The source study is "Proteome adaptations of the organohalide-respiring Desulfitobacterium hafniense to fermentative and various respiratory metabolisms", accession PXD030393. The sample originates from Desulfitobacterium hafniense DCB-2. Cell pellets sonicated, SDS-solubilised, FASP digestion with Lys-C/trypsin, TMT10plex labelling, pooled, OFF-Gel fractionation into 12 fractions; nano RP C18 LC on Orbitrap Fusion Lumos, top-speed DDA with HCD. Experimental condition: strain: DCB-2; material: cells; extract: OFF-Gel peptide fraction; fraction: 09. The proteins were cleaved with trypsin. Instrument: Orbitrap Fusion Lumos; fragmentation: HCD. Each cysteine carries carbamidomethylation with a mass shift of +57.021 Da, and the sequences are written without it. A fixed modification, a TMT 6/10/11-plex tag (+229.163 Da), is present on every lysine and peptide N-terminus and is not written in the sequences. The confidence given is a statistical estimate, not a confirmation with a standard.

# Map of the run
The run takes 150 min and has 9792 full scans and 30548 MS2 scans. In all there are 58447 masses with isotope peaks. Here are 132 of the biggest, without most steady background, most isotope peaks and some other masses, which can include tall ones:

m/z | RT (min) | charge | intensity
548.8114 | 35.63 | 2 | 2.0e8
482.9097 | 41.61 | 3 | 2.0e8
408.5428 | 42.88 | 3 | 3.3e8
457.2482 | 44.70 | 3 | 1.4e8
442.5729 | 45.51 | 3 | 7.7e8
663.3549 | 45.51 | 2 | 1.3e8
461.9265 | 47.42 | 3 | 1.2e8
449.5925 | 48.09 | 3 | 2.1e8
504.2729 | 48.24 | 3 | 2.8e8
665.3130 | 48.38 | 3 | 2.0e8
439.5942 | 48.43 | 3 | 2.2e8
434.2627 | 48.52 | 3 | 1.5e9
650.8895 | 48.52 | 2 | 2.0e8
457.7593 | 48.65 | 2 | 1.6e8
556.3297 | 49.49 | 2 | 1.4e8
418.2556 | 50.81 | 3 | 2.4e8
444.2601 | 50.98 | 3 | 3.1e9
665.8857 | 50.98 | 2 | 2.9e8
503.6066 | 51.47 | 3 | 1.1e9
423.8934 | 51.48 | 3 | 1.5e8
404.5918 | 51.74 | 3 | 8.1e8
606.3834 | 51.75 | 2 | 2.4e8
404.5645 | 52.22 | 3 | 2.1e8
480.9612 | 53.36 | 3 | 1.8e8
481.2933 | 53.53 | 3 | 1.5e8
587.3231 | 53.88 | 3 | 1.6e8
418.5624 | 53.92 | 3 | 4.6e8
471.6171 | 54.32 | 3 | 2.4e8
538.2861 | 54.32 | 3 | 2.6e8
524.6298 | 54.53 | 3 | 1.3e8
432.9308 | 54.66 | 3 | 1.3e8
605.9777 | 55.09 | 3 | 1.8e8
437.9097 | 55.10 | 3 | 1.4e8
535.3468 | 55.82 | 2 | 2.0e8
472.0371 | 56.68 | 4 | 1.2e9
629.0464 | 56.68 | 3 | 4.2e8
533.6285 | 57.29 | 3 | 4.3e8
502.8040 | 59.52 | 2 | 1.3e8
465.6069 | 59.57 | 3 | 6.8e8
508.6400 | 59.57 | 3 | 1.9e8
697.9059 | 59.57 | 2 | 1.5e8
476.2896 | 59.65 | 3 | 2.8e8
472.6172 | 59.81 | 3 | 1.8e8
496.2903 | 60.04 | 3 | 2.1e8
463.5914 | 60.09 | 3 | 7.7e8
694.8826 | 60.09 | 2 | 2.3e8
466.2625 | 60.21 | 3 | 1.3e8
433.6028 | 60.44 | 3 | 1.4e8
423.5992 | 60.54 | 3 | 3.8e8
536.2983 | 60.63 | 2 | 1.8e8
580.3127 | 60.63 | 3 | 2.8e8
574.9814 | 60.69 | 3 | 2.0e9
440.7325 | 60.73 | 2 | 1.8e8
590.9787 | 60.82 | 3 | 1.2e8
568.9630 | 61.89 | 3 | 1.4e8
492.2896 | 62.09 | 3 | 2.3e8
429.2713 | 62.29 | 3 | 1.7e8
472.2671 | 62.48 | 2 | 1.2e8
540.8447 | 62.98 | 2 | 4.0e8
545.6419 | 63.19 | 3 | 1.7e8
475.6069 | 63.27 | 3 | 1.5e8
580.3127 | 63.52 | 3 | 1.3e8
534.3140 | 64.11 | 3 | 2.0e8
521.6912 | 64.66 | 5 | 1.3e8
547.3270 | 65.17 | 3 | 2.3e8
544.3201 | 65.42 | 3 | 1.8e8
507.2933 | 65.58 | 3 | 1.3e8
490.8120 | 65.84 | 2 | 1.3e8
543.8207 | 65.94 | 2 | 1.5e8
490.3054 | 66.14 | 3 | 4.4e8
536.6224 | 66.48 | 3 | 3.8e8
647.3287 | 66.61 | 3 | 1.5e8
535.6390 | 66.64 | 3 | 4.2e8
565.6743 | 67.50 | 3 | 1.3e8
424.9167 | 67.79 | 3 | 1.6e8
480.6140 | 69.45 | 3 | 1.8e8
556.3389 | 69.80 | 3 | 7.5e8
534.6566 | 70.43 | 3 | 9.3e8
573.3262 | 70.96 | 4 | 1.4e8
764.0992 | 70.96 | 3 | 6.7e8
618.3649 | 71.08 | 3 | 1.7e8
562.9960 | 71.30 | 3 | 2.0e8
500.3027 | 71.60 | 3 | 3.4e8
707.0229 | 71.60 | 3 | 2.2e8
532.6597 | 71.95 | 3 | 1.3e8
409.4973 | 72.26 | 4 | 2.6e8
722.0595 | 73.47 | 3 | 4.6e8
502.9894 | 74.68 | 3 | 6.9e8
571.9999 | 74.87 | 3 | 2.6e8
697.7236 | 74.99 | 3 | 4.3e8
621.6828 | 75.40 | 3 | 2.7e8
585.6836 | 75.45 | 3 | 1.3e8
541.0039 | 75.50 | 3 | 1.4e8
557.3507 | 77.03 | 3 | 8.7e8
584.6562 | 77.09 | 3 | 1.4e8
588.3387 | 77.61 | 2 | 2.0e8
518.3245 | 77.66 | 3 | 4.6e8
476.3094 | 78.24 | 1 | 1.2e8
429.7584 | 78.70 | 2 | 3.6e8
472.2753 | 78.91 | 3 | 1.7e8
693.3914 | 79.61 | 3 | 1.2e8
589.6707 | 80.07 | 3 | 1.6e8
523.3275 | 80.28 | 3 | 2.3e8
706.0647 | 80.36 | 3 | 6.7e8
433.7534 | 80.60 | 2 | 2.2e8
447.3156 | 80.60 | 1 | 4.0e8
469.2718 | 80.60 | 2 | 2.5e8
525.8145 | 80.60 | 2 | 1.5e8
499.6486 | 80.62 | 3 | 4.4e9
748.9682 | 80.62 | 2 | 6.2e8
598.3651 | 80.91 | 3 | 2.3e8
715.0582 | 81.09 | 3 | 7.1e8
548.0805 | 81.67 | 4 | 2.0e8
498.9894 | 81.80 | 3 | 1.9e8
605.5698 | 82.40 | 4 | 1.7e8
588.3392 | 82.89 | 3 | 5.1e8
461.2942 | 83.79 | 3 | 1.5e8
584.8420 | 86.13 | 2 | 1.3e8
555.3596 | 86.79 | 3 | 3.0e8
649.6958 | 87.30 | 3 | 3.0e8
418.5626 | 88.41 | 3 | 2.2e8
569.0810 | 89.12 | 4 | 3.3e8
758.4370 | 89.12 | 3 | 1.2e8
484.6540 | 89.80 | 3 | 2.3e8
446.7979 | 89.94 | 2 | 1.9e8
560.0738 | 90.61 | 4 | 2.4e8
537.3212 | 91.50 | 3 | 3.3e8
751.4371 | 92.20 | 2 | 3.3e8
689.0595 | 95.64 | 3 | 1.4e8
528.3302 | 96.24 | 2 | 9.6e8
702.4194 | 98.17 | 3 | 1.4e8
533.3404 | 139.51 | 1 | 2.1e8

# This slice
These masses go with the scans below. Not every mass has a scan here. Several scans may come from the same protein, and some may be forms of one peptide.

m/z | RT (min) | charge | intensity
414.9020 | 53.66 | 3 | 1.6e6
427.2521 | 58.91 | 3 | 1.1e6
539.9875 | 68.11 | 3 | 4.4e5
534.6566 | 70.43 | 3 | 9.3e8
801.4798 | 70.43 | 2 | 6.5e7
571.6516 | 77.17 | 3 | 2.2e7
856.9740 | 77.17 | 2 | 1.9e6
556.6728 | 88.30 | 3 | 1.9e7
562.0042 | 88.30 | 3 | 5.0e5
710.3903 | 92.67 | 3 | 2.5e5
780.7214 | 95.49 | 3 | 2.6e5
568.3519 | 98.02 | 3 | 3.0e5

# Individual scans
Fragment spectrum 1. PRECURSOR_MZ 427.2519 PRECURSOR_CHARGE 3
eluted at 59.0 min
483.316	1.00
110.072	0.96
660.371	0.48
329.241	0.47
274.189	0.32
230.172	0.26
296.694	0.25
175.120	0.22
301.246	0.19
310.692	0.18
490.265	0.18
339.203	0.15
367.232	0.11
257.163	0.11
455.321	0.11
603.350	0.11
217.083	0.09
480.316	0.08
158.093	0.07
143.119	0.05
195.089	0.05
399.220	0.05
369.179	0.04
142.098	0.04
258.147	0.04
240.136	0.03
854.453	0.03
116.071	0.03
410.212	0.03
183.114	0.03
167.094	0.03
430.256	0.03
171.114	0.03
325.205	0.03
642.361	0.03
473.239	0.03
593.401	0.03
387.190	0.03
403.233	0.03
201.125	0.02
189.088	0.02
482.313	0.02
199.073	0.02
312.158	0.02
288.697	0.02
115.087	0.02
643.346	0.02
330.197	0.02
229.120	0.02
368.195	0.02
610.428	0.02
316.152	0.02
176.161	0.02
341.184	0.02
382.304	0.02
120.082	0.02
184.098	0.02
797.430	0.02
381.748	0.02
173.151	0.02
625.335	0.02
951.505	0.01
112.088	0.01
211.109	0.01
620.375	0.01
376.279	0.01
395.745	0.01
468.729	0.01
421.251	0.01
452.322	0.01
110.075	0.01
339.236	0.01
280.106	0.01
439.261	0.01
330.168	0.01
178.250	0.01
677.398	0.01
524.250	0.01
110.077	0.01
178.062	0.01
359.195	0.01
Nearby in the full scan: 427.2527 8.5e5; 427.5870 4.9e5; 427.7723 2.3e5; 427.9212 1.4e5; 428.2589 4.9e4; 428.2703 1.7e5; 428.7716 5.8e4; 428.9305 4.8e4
Fragment matches:
y(1) +R: 175.120
y(2) +V: 274.189
y(3) +E: 403.233
y(4) +S: 490.265
y(5) +L: 603.350
y(6) +G: 660.371
y(7) +H: 797.430
y(7)++: 399.220
y(8) +G: 854.453
y(9) +P: 951.505
b(1) +V: 329.241
b(3) +PG: 483.316
b(4) +H: 620.375
b(4)++: 310.692
b(5) +G: 677.398
b(5)++: 339.203
b(6)++ +L: 395.745
b(7)++ +S: 439.261
y(1)-NH3: 158.093
y(2)-NH3: 257.163
y(4)-NH3: 473.239
y(6)-H2O: 642.361
y(6)-NH3: 643.346
b(5)-H2O++: 330.197
b(7)-H2O++: 430.256
a(1): 301.246
a(3): 455.321
precursor-H2O+++: 421.251
internal GL-CO: 143.119
internal GH-CO: 167.094
internal GL: 171.114
internal LS-H2O: 183.114
internal SE-CO: 189.088
internal GH: 195.089
internal SE-H2O: 199.073
internal LS: 201.125
internal EV-H2O: 211.109
internal SE: 217.083
internal EV: 229.120
internal GLS-H2O: 240.136
internal GLS: 258.147
internal LSE-H2O: 312.158
internal SEV: 316.152
internal LSE: 330.168
internal GLSE: 387.190
imm(H): 110.072
imm(R-NH3): 112.088
intact tag: 230.172
Leading candidate: VPGHGLSEVR
Confidence: 99%
Source protein: Transcriptional regulator, CdaR (Dhaf_0484, B8FU02)

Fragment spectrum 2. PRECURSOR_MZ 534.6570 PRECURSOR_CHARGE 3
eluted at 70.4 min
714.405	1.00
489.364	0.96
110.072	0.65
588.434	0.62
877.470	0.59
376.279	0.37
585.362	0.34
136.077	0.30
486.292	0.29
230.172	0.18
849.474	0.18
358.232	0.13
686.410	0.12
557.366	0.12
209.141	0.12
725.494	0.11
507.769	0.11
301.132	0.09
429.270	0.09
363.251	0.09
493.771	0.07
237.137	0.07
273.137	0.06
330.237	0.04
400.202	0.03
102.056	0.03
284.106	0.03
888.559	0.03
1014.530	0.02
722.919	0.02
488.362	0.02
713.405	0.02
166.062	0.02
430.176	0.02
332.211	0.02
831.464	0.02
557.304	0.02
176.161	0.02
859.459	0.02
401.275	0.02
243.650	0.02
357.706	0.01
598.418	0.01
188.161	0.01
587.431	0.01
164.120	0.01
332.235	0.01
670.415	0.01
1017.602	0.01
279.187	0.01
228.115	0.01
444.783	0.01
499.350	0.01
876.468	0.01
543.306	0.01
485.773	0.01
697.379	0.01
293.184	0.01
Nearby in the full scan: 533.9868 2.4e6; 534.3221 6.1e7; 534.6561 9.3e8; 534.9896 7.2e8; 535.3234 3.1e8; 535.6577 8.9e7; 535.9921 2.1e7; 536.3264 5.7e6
Fragment matches:
y(1) +K: 376.279
y(2) +L: 489.364
y(3) +V: 588.434
y(4) +H: 725.494
y(4)++: 363.251
y(5) +Y: 888.559
y(5)++: 444.783
y(6) +E: 1017.602
b(1) +Q: 358.232
b(2) +A: 429.270
b(3) +G: 486.292
b(4) +V: 585.362
b(5) +E: 714.405
b(6) +Y: 877.470
b(7) +H: 1014.530
b(7)++: 507.769
b(8)++ +V: 557.304
b(5)-NH3: 697.379
b(6)-H2O: 859.459
a(1): 330.237
a(2): 401.275
a(4): 557.366
a(5): 686.410
a(6): 849.474
internal HV-CO: 209.141
internal HV: 237.137
internal YH-CO: 273.137
internal YH: 301.132
internal YHV: 400.202
internal EYH: 430.176
imm(E): 102.056
imm(H): 110.072
imm(Y): 136.077
intact tag: 230.172
Leading candidate: QAGVEYHVLK
Confidence: 99%
Source protein: Large ribosomal subunit protein uL10 (rplJ, B8G1V2)

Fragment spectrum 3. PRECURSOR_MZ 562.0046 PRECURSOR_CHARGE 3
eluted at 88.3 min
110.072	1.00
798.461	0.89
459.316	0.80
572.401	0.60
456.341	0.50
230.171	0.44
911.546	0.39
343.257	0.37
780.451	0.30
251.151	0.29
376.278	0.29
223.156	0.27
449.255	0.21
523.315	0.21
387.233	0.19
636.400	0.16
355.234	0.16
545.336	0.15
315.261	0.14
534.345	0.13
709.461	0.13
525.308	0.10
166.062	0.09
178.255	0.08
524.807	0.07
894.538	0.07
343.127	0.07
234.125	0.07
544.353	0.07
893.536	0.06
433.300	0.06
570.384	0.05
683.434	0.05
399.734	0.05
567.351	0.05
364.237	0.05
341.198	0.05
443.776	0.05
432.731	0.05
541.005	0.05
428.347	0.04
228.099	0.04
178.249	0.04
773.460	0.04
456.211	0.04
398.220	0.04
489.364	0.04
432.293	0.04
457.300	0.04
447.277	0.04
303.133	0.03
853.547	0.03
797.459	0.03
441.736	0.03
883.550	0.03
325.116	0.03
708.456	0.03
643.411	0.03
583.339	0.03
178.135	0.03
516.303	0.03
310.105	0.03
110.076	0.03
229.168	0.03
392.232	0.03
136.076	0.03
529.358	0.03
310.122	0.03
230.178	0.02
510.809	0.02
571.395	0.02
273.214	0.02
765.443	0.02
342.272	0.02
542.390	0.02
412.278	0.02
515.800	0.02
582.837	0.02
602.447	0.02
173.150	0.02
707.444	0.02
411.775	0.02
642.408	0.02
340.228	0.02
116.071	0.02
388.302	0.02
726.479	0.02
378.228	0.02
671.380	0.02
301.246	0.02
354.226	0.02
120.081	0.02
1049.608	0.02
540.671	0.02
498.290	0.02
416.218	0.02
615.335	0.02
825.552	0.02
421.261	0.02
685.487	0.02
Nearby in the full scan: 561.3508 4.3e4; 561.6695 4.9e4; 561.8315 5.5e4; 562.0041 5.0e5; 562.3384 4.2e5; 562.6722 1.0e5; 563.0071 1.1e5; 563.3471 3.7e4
Fragment matches:
y(1) +K: 376.278
y(2) +M[Oxidation]: 523.315
y(3) +I: 636.400
y(4) +H: 773.460
y(4)++: 387.233
y(5)++ +I: 443.776
y(9)++: 671.380
b(1) +I: 343.257
b(2) +L: 456.341
b(4) +P[Oxidation]N: 683.434
b(5) +D: 798.461
b(6) +I: 911.546
b(7)++ +H: 524.807
y(2)-CH4SO: 459.316
y(3)-CH4SO: 572.401
y(4)-CH4SO: 709.461
y(4)-CH4SO++: 355.234
y(5)-CH4SO++: 411.775
b(5)-H2O: 780.451
b(6)-H2O: 893.536
b(7)-H2O++: 515.800
a(1): 315.261
a(2): 428.347
a(6): 883.550
precursor-CH4SO+++: 540.671
internal IH-CO: 223.156
internal P[Oxidation]N: 228.099
internal IH: 251.151
internal P[Oxidation]ND: 343.127
internal IHI: 364.237
internal LP[Oxidation]ND: 456.211
imm(H): 110.072
intact tag: 230.171
y(5)-CH4SO++ iso1: 412.278
b(7)-H2O++ iso1: 516.303
b(6)-H2O iso1: 894.538
Leading candidate: ILP[Oxidation]NDIHIM[Oxidation]K
Confidence: 75%
Next best: none of these (prob. 25%)
Source protein: Spermidine/putrescine import ATP-binding protein PotA (potA, Q24XJ2), if the peptide is right

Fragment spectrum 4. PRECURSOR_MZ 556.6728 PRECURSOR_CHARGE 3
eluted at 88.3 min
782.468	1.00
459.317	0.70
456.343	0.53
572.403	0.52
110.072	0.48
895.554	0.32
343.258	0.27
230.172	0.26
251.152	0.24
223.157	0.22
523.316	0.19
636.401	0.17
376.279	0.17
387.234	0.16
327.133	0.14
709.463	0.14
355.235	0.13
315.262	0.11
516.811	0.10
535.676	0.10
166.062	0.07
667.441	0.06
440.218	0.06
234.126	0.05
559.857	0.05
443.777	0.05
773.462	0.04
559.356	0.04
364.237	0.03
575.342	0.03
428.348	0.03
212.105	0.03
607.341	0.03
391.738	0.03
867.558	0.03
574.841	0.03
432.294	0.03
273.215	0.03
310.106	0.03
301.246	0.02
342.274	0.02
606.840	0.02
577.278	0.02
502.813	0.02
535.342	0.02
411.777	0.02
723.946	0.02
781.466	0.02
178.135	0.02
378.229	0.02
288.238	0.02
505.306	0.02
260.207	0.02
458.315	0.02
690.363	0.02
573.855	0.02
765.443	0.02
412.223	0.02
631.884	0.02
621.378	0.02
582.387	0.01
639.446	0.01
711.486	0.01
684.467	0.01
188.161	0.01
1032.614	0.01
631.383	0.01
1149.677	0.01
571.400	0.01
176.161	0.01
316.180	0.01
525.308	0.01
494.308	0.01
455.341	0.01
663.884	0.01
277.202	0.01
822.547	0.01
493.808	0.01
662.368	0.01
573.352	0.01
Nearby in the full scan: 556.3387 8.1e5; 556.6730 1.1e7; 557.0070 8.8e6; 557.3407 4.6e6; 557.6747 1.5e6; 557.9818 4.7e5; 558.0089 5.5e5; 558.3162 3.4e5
Fragment matches:
y(1) +K: 376.279
y(2) +M[Oxidation]: 523.316
y(3) +I: 636.401
y(4) +H: 773.462
y(4)++: 387.234
y(5)++ +I: 443.777
y(8)++ +PND: 606.840
b(1) +I: 343.258
b(2) +L: 456.343
b(4) +PN: 667.441
b(5) +D: 782.468
b(6) +I: 895.554
b(7) +H: 1032.614
b(7)++: 516.811
b(8)++ +I: 573.352
y(2)-CH4SO: 459.317
y(2)-H2O: 505.306
y(3)-CH4SO: 572.403
y(4)-CH4SO: 709.463
y(4)-CH4SO++: 355.235
y(5)-CH4SO: 822.547
y(5)-CH4SO++: 411.777
y(8)-CH4SO++: 574.841
b(5)-NH3: 765.443
a(1): 315.262
a(2): 428.348
a(4): 639.446
a(6): 867.558
precursor-CH4SO+++: 535.342
internal PN: 212.105
internal IH-CO: 223.157
internal IH: 251.152
internal PND: 327.133
internal IHI: 364.237
internal LPND: 440.218
internal PNDIH: 577.278
internal PNDIHI: 690.363
imm(H): 110.072
intact tag: 230.172
y(8)-CH4SO++ iso1: 575.342
y(8)++ iso1: 607.341
Leading candidate: ILPNDIHIM[Oxidation]K
Confidence: 99%
Source protein: Spermidine/putrescine import ATP-binding protein PotA (potA, Q24XJ2)

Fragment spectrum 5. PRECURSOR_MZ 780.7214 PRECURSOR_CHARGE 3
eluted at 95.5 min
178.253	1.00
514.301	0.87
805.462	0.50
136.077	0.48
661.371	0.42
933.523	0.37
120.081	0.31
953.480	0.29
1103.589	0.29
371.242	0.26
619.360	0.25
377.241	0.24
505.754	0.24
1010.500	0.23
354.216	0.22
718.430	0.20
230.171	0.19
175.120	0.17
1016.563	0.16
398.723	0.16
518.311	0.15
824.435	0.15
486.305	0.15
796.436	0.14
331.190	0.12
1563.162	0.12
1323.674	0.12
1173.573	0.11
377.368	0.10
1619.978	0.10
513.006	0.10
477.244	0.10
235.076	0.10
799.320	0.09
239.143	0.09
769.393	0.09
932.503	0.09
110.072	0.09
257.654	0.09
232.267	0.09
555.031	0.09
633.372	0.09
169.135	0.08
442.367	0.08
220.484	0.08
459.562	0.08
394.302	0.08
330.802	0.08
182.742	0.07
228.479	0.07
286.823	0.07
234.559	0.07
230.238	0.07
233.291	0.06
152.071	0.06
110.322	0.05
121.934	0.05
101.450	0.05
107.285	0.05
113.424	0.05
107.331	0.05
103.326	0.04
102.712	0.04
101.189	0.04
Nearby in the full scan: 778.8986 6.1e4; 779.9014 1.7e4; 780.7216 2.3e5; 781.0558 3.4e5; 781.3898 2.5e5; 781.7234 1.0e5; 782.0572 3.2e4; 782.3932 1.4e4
Fragment matches:
y(1) +R: 175.120
y(3) +PV: 371.242
y(4) +F: 518.311
y(5) +T: 619.360
y(6) +V: 718.430
y(7) +S: 805.462
y(8) +Q: 933.523
b(1) +F: 377.241
b(2) +H: 514.301
b(2)++: 257.654
b(3) +F: 661.371
b(3)++: 331.190
b(4) +Y: 824.435
b(5) +E: 953.480
b(5)++: 477.244
b(6) +G: 1010.500
b(6)++: 505.754
b(7) +Y: 1173.573
y(3)-NH3: 354.216
y(9)-CH4SO: 1016.563
y(10)-CH4SO: 1103.589
y(12)-CH4SO: 1323.674
a(2): 486.305
a(3): 633.372
a(4): 796.436
internal SM[Oxidation]: 235.076
imm(H): 110.072
imm(F): 120.081
imm(Y): 136.077
intact tag: 230.171
Leading candidate: FHFYEGYSM[Oxidation]QSVTFPVR
Confidence: 99%
Source protein: Purine nucleoside phosphorylase (Dhaf_3448, B8FPN4)

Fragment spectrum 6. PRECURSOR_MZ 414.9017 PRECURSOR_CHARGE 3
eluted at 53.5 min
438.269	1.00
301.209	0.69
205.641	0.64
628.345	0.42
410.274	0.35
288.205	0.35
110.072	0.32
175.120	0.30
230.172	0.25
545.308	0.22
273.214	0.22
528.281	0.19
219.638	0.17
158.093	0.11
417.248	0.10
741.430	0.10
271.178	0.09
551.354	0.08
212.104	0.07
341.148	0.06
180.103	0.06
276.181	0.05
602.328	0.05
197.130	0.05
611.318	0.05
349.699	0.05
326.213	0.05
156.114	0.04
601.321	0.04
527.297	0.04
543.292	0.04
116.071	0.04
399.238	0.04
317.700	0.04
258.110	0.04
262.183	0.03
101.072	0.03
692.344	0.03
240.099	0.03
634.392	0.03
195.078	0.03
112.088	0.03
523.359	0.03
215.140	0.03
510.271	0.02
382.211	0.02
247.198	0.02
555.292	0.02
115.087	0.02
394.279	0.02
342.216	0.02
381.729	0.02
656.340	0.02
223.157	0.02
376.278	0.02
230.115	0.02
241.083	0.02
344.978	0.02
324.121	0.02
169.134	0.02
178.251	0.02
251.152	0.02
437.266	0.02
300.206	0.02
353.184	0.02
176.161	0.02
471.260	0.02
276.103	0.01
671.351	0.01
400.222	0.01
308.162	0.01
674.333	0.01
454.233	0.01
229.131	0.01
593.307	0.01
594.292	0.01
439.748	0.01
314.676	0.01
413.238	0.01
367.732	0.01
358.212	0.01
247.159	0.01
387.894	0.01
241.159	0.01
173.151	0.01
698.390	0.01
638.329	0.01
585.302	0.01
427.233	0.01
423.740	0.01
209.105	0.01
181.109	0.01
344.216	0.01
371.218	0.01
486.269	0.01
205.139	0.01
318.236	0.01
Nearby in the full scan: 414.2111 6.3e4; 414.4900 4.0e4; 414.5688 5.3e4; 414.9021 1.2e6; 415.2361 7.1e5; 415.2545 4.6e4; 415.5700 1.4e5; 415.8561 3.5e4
Fragment matches:
y(1) +R: 175.120
y(2) +L: 288.205
y(3) +E: 417.248
y(4) +Q: 545.308
y(5) +M[Oxidation]: 692.344
b(1) +A: 301.209
b(2) +H: 438.269
b(2)++: 219.638
b(3) +L: 551.354
b(3)++: 276.181
b(4) +M[Oxidation]: 698.390
b(4)++: 349.699
y(1)-NH3: 158.093
y(2)-NH3: 271.178
y(3)-H2O: 399.238
y(3)-NH3: 400.222
y(4)-H2O: 527.297
y(4)-NH3: 528.281
y(5)-CH4SO: 628.345
y(5)-H2O: 674.333
y(6)-CH4SO: 741.430
b(4)-CH4SO: 634.392
a(1): 273.214
a(2): 410.274
a(3): 523.359
internal HL-CO: 223.157
internal QE-CO: 230.115
internal QE-H2O: 240.099
internal HL: 251.152
internal QE: 258.110
internal M[Oxidation]Q: 276.103
imm(Q): 101.072
imm(H): 110.072
imm(R-NH3): 112.088
intact tag: 230.172
Leading candidate: AHLM[Oxidation]QELR
Confidence: 99%
Source protein: ATP-dependent DNA helicase (Dhaf_1514, B8FP41)

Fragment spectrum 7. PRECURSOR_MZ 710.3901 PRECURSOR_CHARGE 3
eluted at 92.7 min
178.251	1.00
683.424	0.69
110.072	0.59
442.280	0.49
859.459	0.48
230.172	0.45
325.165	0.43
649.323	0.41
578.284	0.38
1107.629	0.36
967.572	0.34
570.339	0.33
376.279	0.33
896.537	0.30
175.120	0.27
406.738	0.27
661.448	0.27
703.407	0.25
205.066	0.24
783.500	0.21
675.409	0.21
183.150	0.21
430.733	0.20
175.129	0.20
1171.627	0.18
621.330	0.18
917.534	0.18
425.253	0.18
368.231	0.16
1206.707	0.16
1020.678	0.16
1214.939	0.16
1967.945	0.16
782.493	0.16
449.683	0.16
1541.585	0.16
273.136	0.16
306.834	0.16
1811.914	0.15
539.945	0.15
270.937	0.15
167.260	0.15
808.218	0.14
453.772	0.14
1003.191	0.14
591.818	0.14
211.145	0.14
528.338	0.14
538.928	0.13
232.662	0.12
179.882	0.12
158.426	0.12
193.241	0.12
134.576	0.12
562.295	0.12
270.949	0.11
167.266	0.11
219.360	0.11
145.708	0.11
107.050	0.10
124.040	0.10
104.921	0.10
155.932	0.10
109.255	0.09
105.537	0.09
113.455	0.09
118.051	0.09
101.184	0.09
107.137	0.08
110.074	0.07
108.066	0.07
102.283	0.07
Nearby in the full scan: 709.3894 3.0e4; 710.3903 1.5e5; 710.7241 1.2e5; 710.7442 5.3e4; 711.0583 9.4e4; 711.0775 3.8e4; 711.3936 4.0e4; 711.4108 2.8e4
Fragment matches:
y(1) +R: 175.120
y(4) +GPI: 442.280
y(5) +Q: 570.339
y(6) +L: 683.424
y(7) +V: 782.493
y(8) +N: 896.537
y(9) +A: 967.572
y(11) +GM[Oxidation]: 1171.627
b(3) +GM[Dioxidation]Q: 578.284
b(4) +A: 649.323
b(6) +PL: 859.459
y(3)-NH3: 368.231
y(4)-NH3: 425.253
y(11)-CH4SO: 1107.629
y(12)-CH4SO: 1206.707
a(4): 621.330
intact tag: 230.172
Leading candidate: GM[Dioxidation]QAPLVGM[Oxidation]ANVLQGPIR
Confidence: 85%
Next best: none of these (prob. 15%)
Source protein: Large ribosomal subunit protein uL10 (rplJ, B8G1V2)

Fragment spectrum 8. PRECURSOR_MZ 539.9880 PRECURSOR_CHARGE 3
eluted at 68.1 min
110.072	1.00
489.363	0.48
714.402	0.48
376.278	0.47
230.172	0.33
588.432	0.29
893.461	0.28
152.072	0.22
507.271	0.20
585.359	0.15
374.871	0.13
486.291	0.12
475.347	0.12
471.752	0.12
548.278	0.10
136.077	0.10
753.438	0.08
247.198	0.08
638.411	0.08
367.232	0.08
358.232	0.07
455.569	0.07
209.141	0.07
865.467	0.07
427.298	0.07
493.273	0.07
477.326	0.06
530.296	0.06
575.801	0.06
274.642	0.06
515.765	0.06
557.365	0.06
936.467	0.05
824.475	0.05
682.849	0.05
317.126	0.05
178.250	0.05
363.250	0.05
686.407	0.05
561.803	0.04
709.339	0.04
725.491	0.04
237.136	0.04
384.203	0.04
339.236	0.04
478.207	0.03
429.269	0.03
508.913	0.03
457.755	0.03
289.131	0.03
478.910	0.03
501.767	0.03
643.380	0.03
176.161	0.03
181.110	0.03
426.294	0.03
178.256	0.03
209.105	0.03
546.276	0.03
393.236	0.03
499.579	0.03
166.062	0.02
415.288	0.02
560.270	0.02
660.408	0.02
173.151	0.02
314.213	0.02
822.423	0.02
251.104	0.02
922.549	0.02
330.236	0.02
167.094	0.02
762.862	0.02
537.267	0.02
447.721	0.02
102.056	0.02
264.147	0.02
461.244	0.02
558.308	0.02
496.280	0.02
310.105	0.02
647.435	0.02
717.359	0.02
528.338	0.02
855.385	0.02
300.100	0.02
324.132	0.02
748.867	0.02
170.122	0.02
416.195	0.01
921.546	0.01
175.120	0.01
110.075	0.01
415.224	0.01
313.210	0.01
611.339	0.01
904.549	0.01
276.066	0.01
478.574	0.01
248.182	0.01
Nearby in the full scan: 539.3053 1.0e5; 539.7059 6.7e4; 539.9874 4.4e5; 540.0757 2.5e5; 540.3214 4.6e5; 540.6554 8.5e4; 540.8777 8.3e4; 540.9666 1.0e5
Fragment matches: no assignments
Leading candidate: no peptide assigned

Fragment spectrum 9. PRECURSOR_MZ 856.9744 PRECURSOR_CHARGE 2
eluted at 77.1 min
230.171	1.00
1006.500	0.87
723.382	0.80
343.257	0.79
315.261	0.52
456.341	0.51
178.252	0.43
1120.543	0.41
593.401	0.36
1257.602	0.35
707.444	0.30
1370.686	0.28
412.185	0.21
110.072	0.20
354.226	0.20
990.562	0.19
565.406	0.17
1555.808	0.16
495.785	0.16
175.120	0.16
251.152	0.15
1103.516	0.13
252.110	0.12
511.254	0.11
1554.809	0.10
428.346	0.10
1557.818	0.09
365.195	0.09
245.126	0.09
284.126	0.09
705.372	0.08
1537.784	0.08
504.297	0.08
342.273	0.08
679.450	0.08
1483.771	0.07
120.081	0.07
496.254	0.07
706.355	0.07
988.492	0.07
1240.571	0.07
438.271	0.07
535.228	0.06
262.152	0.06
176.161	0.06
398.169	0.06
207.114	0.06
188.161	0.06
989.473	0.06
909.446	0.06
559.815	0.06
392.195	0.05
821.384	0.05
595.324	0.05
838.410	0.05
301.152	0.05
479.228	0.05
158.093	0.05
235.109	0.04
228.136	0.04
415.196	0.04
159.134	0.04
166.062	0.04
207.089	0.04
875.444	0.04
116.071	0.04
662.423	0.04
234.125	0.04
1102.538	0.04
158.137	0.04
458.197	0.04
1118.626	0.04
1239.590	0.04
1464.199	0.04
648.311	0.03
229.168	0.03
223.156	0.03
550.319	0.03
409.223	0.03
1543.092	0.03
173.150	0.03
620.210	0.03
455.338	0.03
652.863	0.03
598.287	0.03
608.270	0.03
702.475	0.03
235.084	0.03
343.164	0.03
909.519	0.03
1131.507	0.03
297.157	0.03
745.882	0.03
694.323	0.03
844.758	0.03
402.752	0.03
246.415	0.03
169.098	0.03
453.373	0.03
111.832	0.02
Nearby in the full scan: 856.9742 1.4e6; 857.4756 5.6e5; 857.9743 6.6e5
Fragment matches:
y(1) +R: 175.120
y(2) +S: 262.152
y(3) +F: 409.223
y(4) +S: 496.254
y(5) +V: 595.324
y(6) +Q: 723.382
y(7) +D: 838.410
y(8) +A: 909.446
y(9) +P: 1006.500
y(10) +N: 1120.543
y(11) +H: 1257.602
y(12) +L: 1370.686
b(1) +I: 343.257
b(2) +L: 456.341
b(3) +H: 593.401
b(4) +N: 707.444
b(6)++ +PA: 438.271
b(7) +D: 990.562
b(7)++: 495.785
b(8) +Q: 1118.626
b(8)++: 559.815
b(10)++ +VS: 652.863
y(1)-NH3: 158.093
y(2)-NH3: 245.126
y(3)-NH3: 392.195
y(4)-NH3: 479.228
y(6)-H2O: 705.372
y(6)-NH3: 706.355
y(7)-NH3: 821.384
y(9)-H2O: 988.492
y(9)-NH3: 989.473
y(10)-H2O: 1102.538
y(10)-NH3: 1103.516
y(11)-H2O: 1239.590
y(11)-NH3: 1240.571
a(1): 315.261
a(2): 428.346
a(3): 565.406
a(4): 679.450
internal PA: 169.098
internal SF-CO: 207.114
internal LH-CO: 223.156
internal QV: 228.136
internal SF: 235.109
internal LH: 251.152
internal HN: 252.110
internal PAD: 284.126
internal DQV: 343.164
internal LHN: 365.195
internal NPAD: 398.169
internal PADQ: 412.185
internal PADQV: 511.254
internal PADQVS: 598.287
imm(H): 110.072
imm(F): 120.081
intact tag: 230.171
Leading candidate: ILHNPADQVSFSR
Confidence: 99%
Source protein: ATP-dependent DNA helicase (Dhaf_1514, B8FP41)

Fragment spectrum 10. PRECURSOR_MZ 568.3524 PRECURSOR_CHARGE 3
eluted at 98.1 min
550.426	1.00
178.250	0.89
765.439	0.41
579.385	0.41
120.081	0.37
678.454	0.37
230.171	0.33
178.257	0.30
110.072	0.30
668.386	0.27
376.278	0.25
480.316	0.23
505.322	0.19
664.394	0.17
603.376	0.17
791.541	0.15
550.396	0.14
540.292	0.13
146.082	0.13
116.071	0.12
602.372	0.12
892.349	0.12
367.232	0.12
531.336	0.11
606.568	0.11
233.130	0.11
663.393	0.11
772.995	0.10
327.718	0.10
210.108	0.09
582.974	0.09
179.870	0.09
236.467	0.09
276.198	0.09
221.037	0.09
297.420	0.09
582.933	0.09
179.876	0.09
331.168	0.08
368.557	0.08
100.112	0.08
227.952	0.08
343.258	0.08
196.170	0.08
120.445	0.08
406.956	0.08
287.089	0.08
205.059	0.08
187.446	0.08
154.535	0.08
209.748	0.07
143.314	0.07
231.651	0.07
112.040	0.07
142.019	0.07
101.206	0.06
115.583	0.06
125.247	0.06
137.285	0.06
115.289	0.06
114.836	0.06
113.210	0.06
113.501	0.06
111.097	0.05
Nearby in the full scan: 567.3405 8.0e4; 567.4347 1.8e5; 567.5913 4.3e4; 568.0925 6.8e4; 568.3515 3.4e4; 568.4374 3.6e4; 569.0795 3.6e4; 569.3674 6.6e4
Fragment matches:
y(1) +K: 376.278
y(2) +E: 505.322
y(3) +Y: 668.386
y(4) +P: 765.439
b(1) +H: 367.232
b(2) +L: 480.316
b(3) +V: 579.385
b(4) +V: 678.454
b(5) +L: 791.541
b(9)++: 664.394
imm(H): 110.072
imm(F): 120.081
intact tag: 230.171
Leading candidate: HLVVLFPYEK
Confidence: 99%
Source protein: Transcriptional regulator, CdaR (Dhaf_0484, B8FU02)

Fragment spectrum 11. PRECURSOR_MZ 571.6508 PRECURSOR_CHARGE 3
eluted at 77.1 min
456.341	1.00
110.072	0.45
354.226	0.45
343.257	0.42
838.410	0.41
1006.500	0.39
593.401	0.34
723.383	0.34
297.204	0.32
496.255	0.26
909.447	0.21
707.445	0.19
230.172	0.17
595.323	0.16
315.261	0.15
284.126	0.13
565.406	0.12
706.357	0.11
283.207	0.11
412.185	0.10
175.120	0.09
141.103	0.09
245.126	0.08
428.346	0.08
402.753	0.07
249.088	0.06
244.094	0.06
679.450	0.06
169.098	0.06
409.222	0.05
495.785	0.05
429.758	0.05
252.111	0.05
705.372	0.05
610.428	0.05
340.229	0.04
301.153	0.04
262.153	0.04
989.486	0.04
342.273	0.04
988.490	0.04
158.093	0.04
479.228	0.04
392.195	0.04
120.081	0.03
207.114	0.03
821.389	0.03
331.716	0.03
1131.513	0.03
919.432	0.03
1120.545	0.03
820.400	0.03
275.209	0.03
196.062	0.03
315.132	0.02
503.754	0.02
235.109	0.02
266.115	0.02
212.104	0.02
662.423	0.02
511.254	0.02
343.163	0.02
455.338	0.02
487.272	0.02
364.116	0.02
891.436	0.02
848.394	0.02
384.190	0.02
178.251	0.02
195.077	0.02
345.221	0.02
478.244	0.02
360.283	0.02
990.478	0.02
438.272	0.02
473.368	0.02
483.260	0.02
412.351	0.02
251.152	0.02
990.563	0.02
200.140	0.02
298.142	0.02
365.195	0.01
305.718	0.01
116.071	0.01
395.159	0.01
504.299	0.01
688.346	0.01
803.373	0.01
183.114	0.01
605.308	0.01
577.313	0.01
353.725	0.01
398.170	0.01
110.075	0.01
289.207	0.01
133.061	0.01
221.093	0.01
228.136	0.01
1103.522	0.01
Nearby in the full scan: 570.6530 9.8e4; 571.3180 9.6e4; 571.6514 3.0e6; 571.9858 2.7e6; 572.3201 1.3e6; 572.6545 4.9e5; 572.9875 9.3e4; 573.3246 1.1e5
The same neutral mass as scan 9, in a different charge state and at about the same time. Shared peaks include that scan's y(3), y(4), y(5), y(6), y(7), y(8), y(9) and y(10).
Fragment matches:
y(1) +R: 175.120
y(2) +S: 262.153
y(3) +F: 409.222
y(4) +S: 496.255
y(5) +V: 595.323
y(6) +Q: 723.383
y(7) +D: 838.410
y(8) +A: 909.447
y(9) +P: 1006.500
y(9)++: 503.754
y(10) +N: 1120.545
b(1) +I: 343.257
b(2) +L: 456.341
b(3) +H: 593.401
b(3)++: 297.204
b(4) +N: 707.445
b(4)++: 354.226
b(5)++ +P: 402.753
b(6)++ +A: 438.272
b(7) +D: 990.563
b(7)++: 495.785
y(1)-NH3: 158.093
y(2)-NH3: 245.126
y(3)-NH3: 392.195
y(4)-H2O: 478.244
y(4)-NH3: 479.228
y(5)-H2O: 577.313
y(6)-H2O: 705.372
y(6)-NH3: 706.357
y(7)-H2O: 820.400
y(7)-NH3: 821.389
y(8)-H2O: 891.436
y(9)-H2O: 988.490
y(10)-NH3: 1103.522
b(4)-H2O++: 345.221
b(6)-NH3++: 429.758
b(7)-NH3++: 487.272
a(1): 315.261
a(2): 428.346
a(3): 565.406
a(4): 679.450
internal PA-CO: 141.103
internal PA: 169.098
internal QV-CO: 200.140
internal SF-CO: 207.114
internal NP: 212.104
internal QV: 228.136
internal SF: 235.109
internal DQ: 244.094
internal LH: 251.152
internal HN: 252.111
internal PAD: 284.126
internal ADQ: 315.132
internal DQV: 343.163
internal LHN: 365.195
internal NPAD: 398.170
internal PADQ: 412.185
internal PADQV: 511.254
imm(H): 110.072
imm(F): 120.081
intact tag: 230.172
y(9)-H2O iso1: 989.486
Leading candidate: ILHNPADQVSFSR
Confidence: 99%
Source protein: ATP-dependent DNA helicase (Dhaf_1514, B8FP41)

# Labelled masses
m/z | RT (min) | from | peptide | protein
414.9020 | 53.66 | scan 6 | AHLM[Oxidation]QELR | ATP-dependent DNA helicase (B8FP41)
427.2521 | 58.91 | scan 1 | VPGHGLSEVR | Transcriptional regulator, CdaR (B8FU02)
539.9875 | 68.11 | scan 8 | unlabelled | -
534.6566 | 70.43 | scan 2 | QAGVEYHVLK | rplJ
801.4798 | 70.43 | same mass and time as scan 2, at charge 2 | QAGVEYHVLK | rplJ
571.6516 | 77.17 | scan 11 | ILHNPADQVSFSR | ATP-dependent DNA helicase (B8FP41)
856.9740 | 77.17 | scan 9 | ILHNPADQVSFSR | ATP-dependent DNA helicase (B8FP41)
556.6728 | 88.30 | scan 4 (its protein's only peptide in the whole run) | ILPNDIHIM[Oxidation]K | potA (rests on one peptide)
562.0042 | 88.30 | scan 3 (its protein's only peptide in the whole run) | ILP[Oxidation]NDIHIM[Oxidation]K (uncertain) | potA, if the peptide is right (rests on one peptide)
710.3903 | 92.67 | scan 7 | GM[Dioxidation]QAPLVGM[Oxidation]ANVLQGPIR | rplJ
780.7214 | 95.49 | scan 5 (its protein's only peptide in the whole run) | FHFYEGYSM[Oxidation]QSVTFPVR | Purine nucleoside phosphorylase (B8FPN4) (rests on one peptide)
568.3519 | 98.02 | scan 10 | HLVVLFPYEK | Transcriptional regulator, CdaR (B8FU02)

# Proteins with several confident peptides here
- Scans 1 and 10: 2 peptides of Transcriptional regulator, CdaR (Dhaf_0484, B8FU02). These scans cover residues 185-194 and 216-225 of its 404 residues.
- Scans 2 and 7: 2 peptides of Large ribosomal subunit protein uL10 (rplJ, B8G1V2). These scans cover residues 46-55 and 140-157 of its 174 residues.
- Scans 6, 9 and 11: 2 peptides of ATP-dependent DNA helicase (Dhaf_1514, B8FP41). These scans cover residues 396-408 and 461-468 of its 755 residues.